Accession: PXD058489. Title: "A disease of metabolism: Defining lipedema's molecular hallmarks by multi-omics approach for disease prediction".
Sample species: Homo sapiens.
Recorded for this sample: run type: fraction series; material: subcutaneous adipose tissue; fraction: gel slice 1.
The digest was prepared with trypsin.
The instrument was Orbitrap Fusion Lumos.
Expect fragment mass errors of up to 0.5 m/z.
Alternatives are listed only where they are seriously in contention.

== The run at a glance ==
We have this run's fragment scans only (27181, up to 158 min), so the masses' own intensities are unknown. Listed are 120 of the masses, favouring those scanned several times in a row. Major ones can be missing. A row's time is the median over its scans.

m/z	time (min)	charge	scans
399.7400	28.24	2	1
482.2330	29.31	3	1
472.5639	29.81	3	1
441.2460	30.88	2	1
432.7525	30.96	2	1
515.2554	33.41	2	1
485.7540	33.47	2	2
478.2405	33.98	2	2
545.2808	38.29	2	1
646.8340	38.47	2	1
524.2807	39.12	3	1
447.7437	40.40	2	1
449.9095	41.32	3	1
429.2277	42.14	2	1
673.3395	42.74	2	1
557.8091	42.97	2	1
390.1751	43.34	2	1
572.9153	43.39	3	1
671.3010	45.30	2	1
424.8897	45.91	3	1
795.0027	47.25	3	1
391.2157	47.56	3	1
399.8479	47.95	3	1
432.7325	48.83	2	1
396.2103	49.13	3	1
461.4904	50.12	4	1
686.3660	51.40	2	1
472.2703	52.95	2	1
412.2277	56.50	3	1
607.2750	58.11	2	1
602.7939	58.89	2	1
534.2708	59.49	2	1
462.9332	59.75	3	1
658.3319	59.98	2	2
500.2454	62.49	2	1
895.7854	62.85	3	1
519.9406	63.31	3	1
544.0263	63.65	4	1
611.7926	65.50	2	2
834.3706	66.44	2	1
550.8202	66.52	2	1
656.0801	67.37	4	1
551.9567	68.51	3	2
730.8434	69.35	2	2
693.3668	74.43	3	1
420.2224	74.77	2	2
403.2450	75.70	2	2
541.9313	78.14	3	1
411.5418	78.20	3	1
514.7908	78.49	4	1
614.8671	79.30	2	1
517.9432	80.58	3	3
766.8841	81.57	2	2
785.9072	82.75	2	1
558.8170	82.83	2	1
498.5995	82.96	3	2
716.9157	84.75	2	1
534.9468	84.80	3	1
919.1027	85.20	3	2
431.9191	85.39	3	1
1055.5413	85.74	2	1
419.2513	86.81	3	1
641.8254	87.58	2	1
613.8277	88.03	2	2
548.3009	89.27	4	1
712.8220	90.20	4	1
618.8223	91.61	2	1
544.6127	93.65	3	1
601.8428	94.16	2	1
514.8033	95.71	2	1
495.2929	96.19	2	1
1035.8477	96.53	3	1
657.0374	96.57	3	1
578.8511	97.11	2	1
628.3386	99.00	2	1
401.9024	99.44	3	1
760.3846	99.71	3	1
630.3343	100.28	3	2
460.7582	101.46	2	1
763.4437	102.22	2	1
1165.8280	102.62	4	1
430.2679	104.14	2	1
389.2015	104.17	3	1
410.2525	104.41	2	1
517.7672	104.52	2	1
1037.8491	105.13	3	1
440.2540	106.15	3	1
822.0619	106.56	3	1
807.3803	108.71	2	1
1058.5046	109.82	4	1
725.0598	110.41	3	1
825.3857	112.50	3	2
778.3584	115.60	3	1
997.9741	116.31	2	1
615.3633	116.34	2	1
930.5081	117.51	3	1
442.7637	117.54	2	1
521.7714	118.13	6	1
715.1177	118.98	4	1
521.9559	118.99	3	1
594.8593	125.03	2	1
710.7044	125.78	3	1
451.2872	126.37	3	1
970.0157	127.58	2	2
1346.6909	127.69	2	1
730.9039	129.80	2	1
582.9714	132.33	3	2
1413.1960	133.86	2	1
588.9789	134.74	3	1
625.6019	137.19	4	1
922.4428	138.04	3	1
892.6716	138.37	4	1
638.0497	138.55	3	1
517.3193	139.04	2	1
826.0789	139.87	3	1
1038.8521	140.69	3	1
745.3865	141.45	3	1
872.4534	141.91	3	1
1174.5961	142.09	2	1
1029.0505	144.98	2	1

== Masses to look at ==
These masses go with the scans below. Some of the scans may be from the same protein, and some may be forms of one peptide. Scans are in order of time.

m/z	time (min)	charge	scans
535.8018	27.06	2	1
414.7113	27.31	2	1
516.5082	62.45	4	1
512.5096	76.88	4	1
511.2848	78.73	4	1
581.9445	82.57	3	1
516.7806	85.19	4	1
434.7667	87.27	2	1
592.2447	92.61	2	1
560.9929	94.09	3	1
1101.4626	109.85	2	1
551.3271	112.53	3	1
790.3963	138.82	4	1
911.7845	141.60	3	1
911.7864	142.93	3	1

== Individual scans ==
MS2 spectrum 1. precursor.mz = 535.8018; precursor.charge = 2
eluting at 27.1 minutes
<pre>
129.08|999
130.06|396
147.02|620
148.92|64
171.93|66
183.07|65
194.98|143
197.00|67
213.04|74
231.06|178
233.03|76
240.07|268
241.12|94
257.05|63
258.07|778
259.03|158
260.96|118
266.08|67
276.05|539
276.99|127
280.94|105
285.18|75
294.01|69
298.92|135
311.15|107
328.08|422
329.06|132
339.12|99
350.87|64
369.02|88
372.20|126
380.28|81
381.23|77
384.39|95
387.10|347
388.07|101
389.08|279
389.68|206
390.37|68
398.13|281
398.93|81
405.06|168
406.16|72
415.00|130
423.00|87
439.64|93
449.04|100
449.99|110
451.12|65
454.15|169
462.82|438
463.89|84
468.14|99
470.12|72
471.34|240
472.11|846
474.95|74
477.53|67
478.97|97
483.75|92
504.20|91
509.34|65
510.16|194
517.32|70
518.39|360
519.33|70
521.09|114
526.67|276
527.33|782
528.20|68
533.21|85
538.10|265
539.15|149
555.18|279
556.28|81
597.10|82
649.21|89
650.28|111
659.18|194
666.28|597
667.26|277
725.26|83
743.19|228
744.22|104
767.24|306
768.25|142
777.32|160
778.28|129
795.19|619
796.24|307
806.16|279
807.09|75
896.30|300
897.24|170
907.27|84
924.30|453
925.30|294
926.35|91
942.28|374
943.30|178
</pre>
Possible peptides:
- NGRPLKEEK	99%
Protein: Cell surface glycoprotein MUC18 (MCAM, P43121)
Explained peaks: [(147.02, "y1"), (276.05, "y2"), (405.06, "y3"), (533.21, "y4"), (743.19, "y6"), (372.20, "y6(2+)"), (171.93, "b2"), (328.08, "b3"), (213.04, "b4(2+)"), (666.28, "b6"), (924.30, "b8"), (462.82, "b8(2+)"), (129.08, "y1-18"), (387.10, "y3-18"), (311.15, "b3-17"), (777.32, "b7-18"), (258.07, "y2-18 or y4-18(2+)"), (526.67, "parent-18(2+)"), (667.26, "b6 M+1"), (744.22, "y6 M+1"), (925.30, "b8 M+1")]

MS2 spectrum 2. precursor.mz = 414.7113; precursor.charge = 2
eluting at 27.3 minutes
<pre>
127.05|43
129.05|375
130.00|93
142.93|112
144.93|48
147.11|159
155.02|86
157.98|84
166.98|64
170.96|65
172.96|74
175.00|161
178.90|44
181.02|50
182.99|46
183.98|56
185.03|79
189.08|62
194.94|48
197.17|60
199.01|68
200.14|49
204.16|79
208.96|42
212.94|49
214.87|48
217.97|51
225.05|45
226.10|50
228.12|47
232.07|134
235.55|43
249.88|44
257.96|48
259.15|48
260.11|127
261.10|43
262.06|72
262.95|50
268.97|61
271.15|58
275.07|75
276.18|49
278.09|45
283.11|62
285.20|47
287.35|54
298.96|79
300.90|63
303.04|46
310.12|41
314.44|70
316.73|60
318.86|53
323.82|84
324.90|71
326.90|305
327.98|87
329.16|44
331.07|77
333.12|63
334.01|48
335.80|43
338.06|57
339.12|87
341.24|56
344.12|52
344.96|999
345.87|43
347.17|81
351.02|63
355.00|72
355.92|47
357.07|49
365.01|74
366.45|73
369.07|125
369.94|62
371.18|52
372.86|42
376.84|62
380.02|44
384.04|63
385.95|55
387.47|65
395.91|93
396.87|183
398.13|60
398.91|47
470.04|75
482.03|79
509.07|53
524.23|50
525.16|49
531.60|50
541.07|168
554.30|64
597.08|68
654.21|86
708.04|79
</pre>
Possible peptides:
- QM[Oxidation]AHAVR	85%
Protein: F-BAR and double SH3 domains protein 2 (FCHSD2, O94868) (or a close relative)
Explained peaks: [(175.00, "y1"), (344.96, "y3"), (347.17, "b3"), (654.21, "b6"), (157.98, "y1-17"), (257.96, "b2-18")]

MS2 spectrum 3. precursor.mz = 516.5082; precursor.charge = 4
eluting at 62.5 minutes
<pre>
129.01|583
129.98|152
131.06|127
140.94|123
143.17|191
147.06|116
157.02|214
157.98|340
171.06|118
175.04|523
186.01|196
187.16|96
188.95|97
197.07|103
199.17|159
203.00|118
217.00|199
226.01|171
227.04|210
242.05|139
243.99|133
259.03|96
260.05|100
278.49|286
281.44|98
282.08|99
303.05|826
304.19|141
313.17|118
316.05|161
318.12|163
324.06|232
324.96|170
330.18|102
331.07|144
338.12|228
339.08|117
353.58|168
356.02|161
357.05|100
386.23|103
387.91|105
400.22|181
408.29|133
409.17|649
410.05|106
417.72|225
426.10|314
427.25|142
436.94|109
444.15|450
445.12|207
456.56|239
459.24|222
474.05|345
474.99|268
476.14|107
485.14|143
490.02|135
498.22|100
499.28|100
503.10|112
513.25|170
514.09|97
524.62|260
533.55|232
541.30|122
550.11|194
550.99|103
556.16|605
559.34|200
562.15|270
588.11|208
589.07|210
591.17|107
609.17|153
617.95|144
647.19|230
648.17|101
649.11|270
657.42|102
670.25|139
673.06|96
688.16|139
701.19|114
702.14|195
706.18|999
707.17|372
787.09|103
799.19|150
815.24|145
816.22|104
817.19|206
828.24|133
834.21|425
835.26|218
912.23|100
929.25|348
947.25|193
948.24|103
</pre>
Possible peptides:
- SDKLPEEM[Oxidation]GLLQGSSGDKR	99%
Protein: Cell surface glycoprotein MUC18 (MCAM, P43121)
Explained peaks: [(175.04, "y1"), (303.05, "y2"), (562.15, "y5"), (649.11, "y6"), (706.18, "y7"), (834.21, "y8"), (947.25, "y9"), (474.05, "y9(2+)"), (559.34, "y11(2+)"), (203.00, "b2"), (331.07, "b3"), (444.15, "b4"), (541.30, "b5"), (799.19, "b7"), (426.10, "b4-18"), (707.17, "y7 M+1"), (835.26, "y8 M+1"), (948.24, "y9 M+1")]

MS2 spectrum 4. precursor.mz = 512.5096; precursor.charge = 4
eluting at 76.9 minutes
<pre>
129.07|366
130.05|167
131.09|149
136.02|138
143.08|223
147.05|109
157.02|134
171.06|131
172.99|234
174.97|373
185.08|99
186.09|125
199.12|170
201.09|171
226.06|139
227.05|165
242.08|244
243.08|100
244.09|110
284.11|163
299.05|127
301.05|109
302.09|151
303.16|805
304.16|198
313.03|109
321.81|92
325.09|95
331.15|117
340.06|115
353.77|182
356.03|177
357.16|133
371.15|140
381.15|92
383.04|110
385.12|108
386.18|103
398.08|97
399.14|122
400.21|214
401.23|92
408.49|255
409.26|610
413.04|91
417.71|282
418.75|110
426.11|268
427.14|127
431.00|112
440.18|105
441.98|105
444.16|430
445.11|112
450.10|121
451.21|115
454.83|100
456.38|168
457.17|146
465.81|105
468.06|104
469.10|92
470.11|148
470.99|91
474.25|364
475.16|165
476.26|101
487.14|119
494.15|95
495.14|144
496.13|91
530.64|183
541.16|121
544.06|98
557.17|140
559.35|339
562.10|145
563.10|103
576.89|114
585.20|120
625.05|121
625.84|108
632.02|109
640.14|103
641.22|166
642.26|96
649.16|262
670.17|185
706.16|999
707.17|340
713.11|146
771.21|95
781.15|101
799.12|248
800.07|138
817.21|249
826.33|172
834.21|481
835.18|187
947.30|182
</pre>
Relative to scan 3, this peptide measures about 15.99 Da lighter. Recurring here: scan 3's y2, y5, y6, y7, y8, y9, y9(2+) and y11(2+).
Possible peptides:
- SDKLPEEMGLLQGSSGDKR	99%
Protein: Cell surface glycoprotein MUC18 (MCAM, P43121)
Explained peaks: [(174.97, "y1"), (303.16, "y2"), (475.16, "y4"), (562.10, "y5"), (649.16, "y6"), (706.16, "y7"), (834.21, "y8"), (947.30, "y9"), (474.25, "y9(2+)"), (530.64, "y10(2+)"), (559.35, "y11(2+)"), (444.16, "b4"), (541.16, "b5"), (670.17, "b6"), (494.15, "b9(2+)"), (817.21, "y8-17"), (313.03, "b3-18"), (426.11, "b4-18"), (445.11, "b4 M+1"), (707.17, "y7 M+1"), (835.18, "y8 M+1")]

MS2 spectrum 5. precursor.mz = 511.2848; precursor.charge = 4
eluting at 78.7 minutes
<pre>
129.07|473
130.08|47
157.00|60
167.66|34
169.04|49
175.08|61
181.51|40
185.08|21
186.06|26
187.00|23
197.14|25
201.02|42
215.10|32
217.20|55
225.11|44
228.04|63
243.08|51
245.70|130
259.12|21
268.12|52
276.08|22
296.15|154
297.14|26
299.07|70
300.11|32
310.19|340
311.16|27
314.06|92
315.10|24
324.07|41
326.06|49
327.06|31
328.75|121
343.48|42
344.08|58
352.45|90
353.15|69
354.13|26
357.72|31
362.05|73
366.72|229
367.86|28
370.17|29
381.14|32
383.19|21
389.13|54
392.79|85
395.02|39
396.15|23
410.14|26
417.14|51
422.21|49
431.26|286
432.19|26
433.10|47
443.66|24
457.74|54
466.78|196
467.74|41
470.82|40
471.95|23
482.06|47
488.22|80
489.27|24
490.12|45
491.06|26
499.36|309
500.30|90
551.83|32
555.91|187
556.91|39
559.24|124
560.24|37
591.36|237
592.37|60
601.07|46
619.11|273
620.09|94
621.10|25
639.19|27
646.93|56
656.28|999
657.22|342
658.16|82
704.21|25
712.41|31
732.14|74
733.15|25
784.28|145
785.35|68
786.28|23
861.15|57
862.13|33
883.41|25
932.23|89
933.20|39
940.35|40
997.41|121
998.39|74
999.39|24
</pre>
Possible peptides:
- HSHAGELEALGGVKPAVLTR	99%
Protein: Band 3 anion transport protein (SLC4A1, P02730)
Explained peaks: [(175.08, "y1"), (276.08, "y2"), (389.13, "y3"), (488.22, "y4"), (559.24, "y5"), (656.28, "y6"), (328.75, "y6(2+)"), (784.28, "y7"), (392.79, "y7(2+)"), (883.41, "y8"), (997.41, "y10"), (499.36, "y10(2+)"), (555.91, "y11(2+)"), (591.36, "y12(2+)"), (362.05, "b3"), (433.10, "b4"), (490.12, "b5"), (245.70, "b5(2+)"), (619.11, "b6"), (310.19, "b6(2+)"), (732.14, "b7"), (366.72, "b7(2+)"), (431.26, "b8(2+)"), (932.23, "b9"), (466.78, "b9(2+)"), (157.00, "y1-18"), (489.27, "y4 M+1"), (560.24, "y5 M+1"), (620.09, "b6 M+1"), (657.22, "y6 M+1"), (733.15, "b7 M+1"), (785.35, "y7 M+1"), (933.20, "b9 M+1"), (998.39, "y10 M+1")]

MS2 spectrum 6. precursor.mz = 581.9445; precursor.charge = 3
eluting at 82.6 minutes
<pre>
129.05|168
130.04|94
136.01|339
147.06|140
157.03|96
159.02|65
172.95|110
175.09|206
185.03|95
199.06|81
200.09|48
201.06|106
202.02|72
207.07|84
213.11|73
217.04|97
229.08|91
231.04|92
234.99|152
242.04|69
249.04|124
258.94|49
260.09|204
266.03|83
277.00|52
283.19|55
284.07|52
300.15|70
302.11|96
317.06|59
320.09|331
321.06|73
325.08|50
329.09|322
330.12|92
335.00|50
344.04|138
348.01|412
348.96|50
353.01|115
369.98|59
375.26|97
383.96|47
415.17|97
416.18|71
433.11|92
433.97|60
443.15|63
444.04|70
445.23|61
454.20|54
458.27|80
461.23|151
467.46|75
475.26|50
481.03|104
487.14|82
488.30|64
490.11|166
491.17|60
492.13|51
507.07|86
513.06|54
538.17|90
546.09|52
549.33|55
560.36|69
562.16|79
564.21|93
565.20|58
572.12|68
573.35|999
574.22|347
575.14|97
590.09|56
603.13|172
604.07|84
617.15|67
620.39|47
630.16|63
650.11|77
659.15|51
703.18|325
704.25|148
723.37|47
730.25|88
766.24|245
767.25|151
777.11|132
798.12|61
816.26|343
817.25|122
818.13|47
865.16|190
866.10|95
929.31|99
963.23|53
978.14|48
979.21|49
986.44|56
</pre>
Possible peptides:
- SQHQGPDDIYLDDLK	99%
Protein: Phosphatidate phosphatase LPIN2 (LPIN2, Q92539)
Explained peaks: [(147.06, "y1"), (260.09, "y2"), (490.11, "y4"), (603.13, "y5"), (302.11, "y5(2+)"), (766.24, "y6"), (353.01, "b3"), (538.17, "b5"), (865.16, "b8"), (433.11, "b8(2+)"), (242.04, "y2-18"), (335.00, "b3-18"), (617.15, "b6-18"), (325.08, "a3"), (136.01, "imm. Y"), (491.17, "y4 M+1"), (604.07, "y5 M+1"), (767.25, "y6 M+1"), (866.10, "b8 M+1")]

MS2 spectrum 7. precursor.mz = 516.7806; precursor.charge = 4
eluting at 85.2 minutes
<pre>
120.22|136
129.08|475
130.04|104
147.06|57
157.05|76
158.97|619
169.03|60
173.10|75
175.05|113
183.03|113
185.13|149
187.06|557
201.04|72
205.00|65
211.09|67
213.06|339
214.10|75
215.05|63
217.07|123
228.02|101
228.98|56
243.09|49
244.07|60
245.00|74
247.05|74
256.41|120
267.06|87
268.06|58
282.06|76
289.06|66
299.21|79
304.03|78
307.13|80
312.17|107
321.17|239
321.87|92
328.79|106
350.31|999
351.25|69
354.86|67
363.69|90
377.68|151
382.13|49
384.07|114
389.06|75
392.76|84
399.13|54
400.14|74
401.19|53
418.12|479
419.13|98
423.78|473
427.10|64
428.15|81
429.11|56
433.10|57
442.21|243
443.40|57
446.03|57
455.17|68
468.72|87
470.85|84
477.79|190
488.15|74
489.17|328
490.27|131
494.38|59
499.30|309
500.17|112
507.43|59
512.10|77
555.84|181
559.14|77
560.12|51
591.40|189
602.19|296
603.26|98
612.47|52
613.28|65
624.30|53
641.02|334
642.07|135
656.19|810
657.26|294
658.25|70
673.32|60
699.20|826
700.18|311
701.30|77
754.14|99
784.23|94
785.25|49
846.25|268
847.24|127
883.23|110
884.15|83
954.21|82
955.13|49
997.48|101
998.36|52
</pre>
Possible peptides: none found

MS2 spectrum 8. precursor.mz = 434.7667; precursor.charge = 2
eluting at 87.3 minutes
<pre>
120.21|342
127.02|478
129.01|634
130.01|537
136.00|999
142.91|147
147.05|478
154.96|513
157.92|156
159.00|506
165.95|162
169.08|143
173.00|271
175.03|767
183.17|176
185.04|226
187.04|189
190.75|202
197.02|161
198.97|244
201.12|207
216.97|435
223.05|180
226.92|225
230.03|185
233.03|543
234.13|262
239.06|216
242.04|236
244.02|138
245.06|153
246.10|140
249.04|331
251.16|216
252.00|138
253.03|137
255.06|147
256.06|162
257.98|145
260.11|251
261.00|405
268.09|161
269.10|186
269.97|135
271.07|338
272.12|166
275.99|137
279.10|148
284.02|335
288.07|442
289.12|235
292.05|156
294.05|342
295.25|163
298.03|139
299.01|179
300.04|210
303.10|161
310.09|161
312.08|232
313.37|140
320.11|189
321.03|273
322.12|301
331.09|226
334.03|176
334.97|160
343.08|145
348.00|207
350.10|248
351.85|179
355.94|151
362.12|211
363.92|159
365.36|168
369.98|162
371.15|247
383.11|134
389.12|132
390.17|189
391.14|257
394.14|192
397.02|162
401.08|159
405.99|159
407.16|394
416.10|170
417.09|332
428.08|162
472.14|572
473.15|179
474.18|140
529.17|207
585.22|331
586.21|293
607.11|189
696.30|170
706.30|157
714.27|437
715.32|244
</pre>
Possible peptides:
- GPEIALLR	99%
Protein: Isoform 3 of DDB1- and CUL4-associated factor 6 (DCAF6, Q58WW2-3) (or a close relative)
Explained peaks: [(175.03, "y1"), (288.07, "y2"), (401.08, "y3"), (472.14, "y4"), (585.22, "y5"), (714.27, "y6"), (154.96, "b2"), (284.02, "b3"), (397.02, "b4"), (127.02, "a2"), (256.06, "a3"), (473.15, "y4 M+1"), (715.32, "y6 M+1")]

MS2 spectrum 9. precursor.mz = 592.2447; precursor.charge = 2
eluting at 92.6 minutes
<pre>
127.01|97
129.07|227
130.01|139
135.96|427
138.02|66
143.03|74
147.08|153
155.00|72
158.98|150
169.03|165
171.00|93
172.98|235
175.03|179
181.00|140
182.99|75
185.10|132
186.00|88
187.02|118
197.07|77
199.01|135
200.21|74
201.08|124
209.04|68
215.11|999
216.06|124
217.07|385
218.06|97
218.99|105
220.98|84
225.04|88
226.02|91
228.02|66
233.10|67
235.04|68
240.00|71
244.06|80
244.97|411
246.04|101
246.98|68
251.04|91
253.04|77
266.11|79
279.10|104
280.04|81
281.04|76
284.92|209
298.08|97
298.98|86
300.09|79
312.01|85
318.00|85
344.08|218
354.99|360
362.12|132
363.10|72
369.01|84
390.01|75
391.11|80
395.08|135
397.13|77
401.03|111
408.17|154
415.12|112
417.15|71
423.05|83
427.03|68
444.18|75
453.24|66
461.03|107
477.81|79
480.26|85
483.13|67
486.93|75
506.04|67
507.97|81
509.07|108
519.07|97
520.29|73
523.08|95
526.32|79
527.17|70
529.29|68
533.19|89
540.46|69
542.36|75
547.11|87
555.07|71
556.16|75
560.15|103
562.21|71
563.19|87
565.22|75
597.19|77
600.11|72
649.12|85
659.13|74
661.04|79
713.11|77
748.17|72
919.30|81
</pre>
Possible peptides:
- DEYDEVAM[Oxidation]PV	98%
Protein: Band 3 anion transport protein (SLC4A1, P02730)
Explained peaks: [(215.11, "y2"), (362.12, "y3"), (244.97, "b2"), (408.17, "b3"), (523.08, "b4"), (197.07, "y2-18"), (344.08, "y3-18"), (415.12, "y4-18"), (390.01, "b3-18"), (217.07, "a2"), (135.96, "imm. Y")]

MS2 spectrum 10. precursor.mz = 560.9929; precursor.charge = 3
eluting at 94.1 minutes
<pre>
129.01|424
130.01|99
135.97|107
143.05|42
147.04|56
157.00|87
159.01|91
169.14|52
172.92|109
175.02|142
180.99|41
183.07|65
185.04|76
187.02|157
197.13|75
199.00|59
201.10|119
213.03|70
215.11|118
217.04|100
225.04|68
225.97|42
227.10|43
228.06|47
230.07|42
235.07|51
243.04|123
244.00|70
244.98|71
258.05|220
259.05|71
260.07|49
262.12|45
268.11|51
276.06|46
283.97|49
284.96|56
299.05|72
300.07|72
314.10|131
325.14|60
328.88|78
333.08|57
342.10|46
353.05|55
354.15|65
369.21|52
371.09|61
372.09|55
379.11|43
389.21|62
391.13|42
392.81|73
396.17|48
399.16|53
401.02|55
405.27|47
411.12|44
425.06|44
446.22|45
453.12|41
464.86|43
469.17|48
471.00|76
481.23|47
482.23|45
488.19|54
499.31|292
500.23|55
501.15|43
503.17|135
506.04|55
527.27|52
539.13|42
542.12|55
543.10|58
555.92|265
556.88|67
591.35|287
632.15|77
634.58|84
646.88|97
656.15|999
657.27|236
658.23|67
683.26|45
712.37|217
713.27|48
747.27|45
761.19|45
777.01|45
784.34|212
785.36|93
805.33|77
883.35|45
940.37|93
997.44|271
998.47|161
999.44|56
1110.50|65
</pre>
Relative to scan 5, the neutral mass is about 361.15 Da lighter. Shared peaks include scan 5's y3, y4, y7, y8, y10, y10(2+), y11(2+) and y12(2+). Shifted by that mass: scan 5's b5 to 129.01 (b2 here).
Possible peptides:
- AGELEALGGVKPAVLTR	99%
Protein: Band 3 anion transport protein (SLC4A1, P02730)
Explained peaks: [(175.02, "y1"), (276.06, "y2"), (389.21, "y3"), (488.19, "y4"), (784.34, "y7"), (883.35, "y8"), (940.37, "y9"), (314.10, "y9(3+)"), (997.44, "y10"), (499.31, "y10(2+)"), (1110.50, "y11"), (555.92, "y11(2+)"), (591.35, "y12(2+)"), (712.37, "y14(2+)"), (805.33, "y16(2+)"), (129.01, "b2"), (157.00, "y1-18"), (353.05, "b4-18"), (258.05, "b3 or y2-18"), (646.88, "b14(2+) or y13-18(2+)"), (656.15, "y6 or y13(2+)"), (785.36, "y7 M+1"), (998.47, "y10 M+1")]

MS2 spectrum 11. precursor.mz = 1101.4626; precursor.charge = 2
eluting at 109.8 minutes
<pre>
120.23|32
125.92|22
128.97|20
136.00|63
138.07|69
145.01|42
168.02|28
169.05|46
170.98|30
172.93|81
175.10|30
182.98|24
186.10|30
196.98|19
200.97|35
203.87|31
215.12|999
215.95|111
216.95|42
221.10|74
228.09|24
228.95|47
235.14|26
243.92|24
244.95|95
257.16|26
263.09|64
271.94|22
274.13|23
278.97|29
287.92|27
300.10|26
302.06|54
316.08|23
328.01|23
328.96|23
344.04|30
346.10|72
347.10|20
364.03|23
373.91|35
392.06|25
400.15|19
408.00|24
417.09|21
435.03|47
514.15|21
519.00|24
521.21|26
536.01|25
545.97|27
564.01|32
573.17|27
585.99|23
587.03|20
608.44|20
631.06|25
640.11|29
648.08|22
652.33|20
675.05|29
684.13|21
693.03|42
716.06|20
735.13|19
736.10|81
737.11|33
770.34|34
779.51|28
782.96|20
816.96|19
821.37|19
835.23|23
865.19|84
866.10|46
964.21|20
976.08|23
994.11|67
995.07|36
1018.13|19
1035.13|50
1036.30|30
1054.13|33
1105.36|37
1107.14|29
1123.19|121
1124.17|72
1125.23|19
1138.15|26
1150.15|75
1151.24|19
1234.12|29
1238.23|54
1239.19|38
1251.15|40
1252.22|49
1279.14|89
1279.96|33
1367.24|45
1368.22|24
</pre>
Possible peptides:
- ATFDEEEGRDEYDEVAMPV	99%
Protein: Band 3 anion transport protein (SLC4A1, P02730)
Explained peaks: [(215.12, "y2"), (346.10, "y3"), (172.93, "b2"), (435.03, "b4"), (564.01, "b5"), (693.03, "b6"), (1279.14, "b11"), (196.98, "y2-18"), (328.01, "y3-18"), (302.06, "b3-18"), (545.97, "b5-18"), (675.05, "b6-18"), (145.01, "a2"), (536.01, "a5"), (136.00, "imm. Y"), (1279.96, "b11 M+1")]

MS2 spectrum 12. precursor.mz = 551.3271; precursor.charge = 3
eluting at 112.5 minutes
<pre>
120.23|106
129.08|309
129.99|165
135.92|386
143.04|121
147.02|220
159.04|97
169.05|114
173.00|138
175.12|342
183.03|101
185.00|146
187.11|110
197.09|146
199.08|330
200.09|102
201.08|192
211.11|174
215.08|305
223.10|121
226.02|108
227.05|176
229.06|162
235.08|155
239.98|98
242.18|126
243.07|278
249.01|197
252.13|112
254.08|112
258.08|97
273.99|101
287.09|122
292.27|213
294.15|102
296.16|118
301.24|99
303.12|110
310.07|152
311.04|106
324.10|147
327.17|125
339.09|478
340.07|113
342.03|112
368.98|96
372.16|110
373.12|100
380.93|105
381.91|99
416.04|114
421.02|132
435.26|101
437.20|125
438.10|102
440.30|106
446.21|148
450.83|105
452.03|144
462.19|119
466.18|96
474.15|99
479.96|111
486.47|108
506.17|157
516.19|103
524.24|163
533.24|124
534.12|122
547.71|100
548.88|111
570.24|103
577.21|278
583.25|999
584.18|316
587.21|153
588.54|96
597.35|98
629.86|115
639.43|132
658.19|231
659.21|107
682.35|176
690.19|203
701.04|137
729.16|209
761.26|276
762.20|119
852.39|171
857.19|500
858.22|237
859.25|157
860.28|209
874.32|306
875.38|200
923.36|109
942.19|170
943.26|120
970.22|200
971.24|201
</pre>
Possible peptides:
- RFGPEAAAGLVPLVVR	99%
Protein: Rab-interacting lysosomal protein (RILP, Q96NA2)
Explained peaks: [(175.12, "y1"), (273.99, "y2"), (583.25, "y5"), (682.35, "y6"), (852.39, "y8"), (923.36, "y9"), (462.19, "y9(2+)"), (533.24, "y11(2+)"), (587.21, "b5"), (658.19, "b6"), (729.16, "b7"), (857.19, "b9"), (970.22, "b10"), (129.08, "a1"), (584.18, "y5 M+1"), (659.21, "b6 M+1"), (858.22, "b9 M+1")]

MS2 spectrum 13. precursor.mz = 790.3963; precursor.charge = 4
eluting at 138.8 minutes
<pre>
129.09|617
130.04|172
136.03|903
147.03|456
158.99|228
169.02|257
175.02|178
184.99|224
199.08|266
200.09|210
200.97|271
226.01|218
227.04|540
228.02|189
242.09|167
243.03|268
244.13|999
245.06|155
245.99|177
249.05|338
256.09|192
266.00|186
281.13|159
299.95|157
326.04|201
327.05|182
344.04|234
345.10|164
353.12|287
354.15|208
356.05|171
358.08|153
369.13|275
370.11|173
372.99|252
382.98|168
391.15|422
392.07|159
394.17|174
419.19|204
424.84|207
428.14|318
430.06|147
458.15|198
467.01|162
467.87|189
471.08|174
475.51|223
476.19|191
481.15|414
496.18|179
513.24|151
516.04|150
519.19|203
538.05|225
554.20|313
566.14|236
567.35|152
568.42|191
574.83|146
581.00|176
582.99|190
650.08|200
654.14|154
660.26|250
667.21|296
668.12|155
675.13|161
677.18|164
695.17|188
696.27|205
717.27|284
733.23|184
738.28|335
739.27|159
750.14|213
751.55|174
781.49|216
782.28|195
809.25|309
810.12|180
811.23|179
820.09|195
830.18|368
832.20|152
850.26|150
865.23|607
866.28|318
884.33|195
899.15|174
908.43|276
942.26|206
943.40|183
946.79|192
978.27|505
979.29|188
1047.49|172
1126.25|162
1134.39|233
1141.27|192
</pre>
Relative to scan 6, the neutral mass is about 1414.74 Da heavier. Recurring here: that scan's b3, b8 and y1.
Possible peptides:
- SQHQGPDDIYLDDLKGLEPEVAALYFPK	99%
Protein: Phosphatidate phosphatase LPIN2 (LPIN2, Q92539)
Explained peaks: [(147.03, "y1"), (244.13, "y2"), (391.15, "y3"), (554.20, "y4"), (667.21, "y5"), (738.28, "y6"), (809.25, "y7"), (908.43, "y8"), (781.49, "y14(2+)"), (353.12, "b3"), (481.15, "b4"), (750.14, "b7"), (865.23, "b8"), (978.27, "b9"), (129.09, "y1-18"), (227.04, "y2-17"), (733.23, "b7-17"), (136.03, "imm. Y"), (392.07, "y3 M+1"), (668.12, "y5 M+1"), (739.27, "y6 M+1"), (810.12, "y7 M+1"), (866.28, "b8 M+1"), (979.29, "b9 M+1")]

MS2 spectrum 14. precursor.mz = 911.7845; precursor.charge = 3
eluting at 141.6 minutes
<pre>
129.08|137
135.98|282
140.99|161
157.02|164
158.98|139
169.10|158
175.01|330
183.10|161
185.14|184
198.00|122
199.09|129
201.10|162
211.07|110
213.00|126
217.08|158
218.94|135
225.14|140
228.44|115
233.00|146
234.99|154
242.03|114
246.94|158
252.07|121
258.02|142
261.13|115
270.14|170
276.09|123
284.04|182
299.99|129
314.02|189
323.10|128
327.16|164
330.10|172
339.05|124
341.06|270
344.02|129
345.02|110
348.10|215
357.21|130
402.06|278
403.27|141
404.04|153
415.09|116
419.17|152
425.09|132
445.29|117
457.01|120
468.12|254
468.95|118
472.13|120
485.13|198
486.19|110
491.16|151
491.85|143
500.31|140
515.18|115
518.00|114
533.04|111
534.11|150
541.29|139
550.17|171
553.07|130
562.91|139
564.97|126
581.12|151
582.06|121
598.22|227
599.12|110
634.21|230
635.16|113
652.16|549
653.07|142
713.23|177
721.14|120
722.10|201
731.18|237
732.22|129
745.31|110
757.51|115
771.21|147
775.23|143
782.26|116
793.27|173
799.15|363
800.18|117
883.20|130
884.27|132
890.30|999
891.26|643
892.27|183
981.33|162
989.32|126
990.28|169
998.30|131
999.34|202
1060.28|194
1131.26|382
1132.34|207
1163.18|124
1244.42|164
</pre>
Possible peptides:
- HSQDLAFLSM[Oxidation]LN[Deamidated]DIAAVPATAMPFR	98%
Protein: Fatty acid synthase (FASN, P49327)
Explained peaks: [(175.01, "y1"), (419.17, "y3"), (550.17, "y4"), (722.10, "y6"), (793.27, "y7"), (890.30, "y8"), (989.32, "y9"), (1060.28, "y10"), (1131.26, "y11"), (1244.42, "y12"), (468.12, "b4"), (581.12, "b5"), (652.16, "b6"), (799.15, "b7"), (999.34, "b9"), (500.31, "b9(2+)"), (745.31, "b13(2+)"), (157.02, "y1-18"), (782.26, "b7-17"), (981.33, "b9-18"), (653.07, "b6 M+1"), (800.18, "b7 M+1"), (891.26, "y8 M+1"), (1132.34, "y11 M+1")]

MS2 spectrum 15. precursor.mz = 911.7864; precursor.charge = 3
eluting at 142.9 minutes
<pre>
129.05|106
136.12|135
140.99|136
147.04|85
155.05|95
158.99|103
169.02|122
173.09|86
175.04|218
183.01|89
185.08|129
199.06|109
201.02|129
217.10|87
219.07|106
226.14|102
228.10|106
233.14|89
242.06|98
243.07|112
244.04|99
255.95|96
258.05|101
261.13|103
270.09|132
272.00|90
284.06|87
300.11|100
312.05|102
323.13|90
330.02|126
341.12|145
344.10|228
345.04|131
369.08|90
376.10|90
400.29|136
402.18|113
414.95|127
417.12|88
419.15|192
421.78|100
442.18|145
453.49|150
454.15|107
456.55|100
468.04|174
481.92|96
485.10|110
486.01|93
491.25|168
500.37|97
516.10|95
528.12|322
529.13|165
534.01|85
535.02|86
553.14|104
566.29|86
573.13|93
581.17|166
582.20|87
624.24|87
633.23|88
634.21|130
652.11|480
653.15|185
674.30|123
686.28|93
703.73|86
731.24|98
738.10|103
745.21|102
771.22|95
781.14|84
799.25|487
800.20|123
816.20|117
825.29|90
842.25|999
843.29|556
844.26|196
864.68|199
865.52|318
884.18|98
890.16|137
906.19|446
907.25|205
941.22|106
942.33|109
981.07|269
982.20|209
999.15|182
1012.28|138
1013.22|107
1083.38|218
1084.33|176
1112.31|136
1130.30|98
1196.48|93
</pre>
The same precursor as scan 14. A modification may sit on another residue here, which would move the fragments between the two sites. The peaks in common include scan 14's b4, b5, b6, b7, b9(2+), y1 and y3.
Possible peptides:
- HSQDLAFLSMLN[Deamidated]DIAAVPATAM[Oxidation]PFR	80%
- HSQDLAFLSMLNDIAAVPATAM[Oxidation]PFR selected as M+1	5%
Deamidation and a 13C precursor both add about 1 Da.
Protein: Fatty acid synthase (FASN, P49327)
Explained peaks (best match): [(175.04, "y1"), (419.15, "y3"), (468.04, "b4"), (581.17, "b5"), (652.11, "b6"), (799.25, "b7"), (400.29, "b7(2+)"), (500.37, "b9(2+)"), (634.21, "b6-18"), (624.24, "a6"), (653.15, "b6 M+1"), (800.20, "b7 M+1")]

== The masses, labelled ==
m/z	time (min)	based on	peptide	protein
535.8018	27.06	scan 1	NGRPLKEEK	MCAM
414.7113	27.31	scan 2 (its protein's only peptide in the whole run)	QM[Oxidation]AHAVR	FCHSD2 (or a close relative) (rests on one peptide)
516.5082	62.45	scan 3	SDKLPEEM[Oxidation]GLLQGSSGDKR	MCAM
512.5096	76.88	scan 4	SDKLPEEMGLLQGSSGDKR	MCAM
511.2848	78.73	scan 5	HSHAGELEALGGVKPAVLTR	SLC4A1
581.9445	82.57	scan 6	SQHQGPDDIYLDDLK	LPIN2
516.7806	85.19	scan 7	no label	-
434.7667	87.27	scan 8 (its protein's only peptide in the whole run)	GPEIALLR	DCAF6 (or a close relative) (rests on one peptide)
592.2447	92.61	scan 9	DEYDEVAM[Oxidation]PV	SLC4A1
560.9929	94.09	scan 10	AGELEALGGVKPAVLTR	SLC4A1
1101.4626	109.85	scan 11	ATFDEEEGRDEYDEVAMPV	SLC4A1
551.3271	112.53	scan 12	RFGPEAAAGLVPLVVR	RILP
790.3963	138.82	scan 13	SQHQGPDDIYLDDLKGLEPEVAALYFPK	LPIN2
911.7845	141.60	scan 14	HSQDLAFLSM[Oxidation]LN[Deamidated]DIAAVPATAMPFR	FASN
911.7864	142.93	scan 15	HSQDLAFLSMLN[Deamidated]DIAAVPATAM[Oxidation]PFR (uncertain)	FASN

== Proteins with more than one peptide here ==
- Scans 1, 3 and 4: 2 peptides of Cell surface glycoprotein MUC18 (MCAM, P43121). These scans cover residues 177-185 and 614-632 of its 646 residues.
- Scans 5, 9, 10 and 11: 4 peptides of Band 3 anion transport protein (SLC4A1, P02730). These scans cover residues 161-180 and 893-911 of its 911 residues.
- Scans 6 and 13: 2 peptides of Phosphatidate phosphatase LPIN2 (LPIN2, Q92539). These scans cover residues 395-422 of its 896 residues.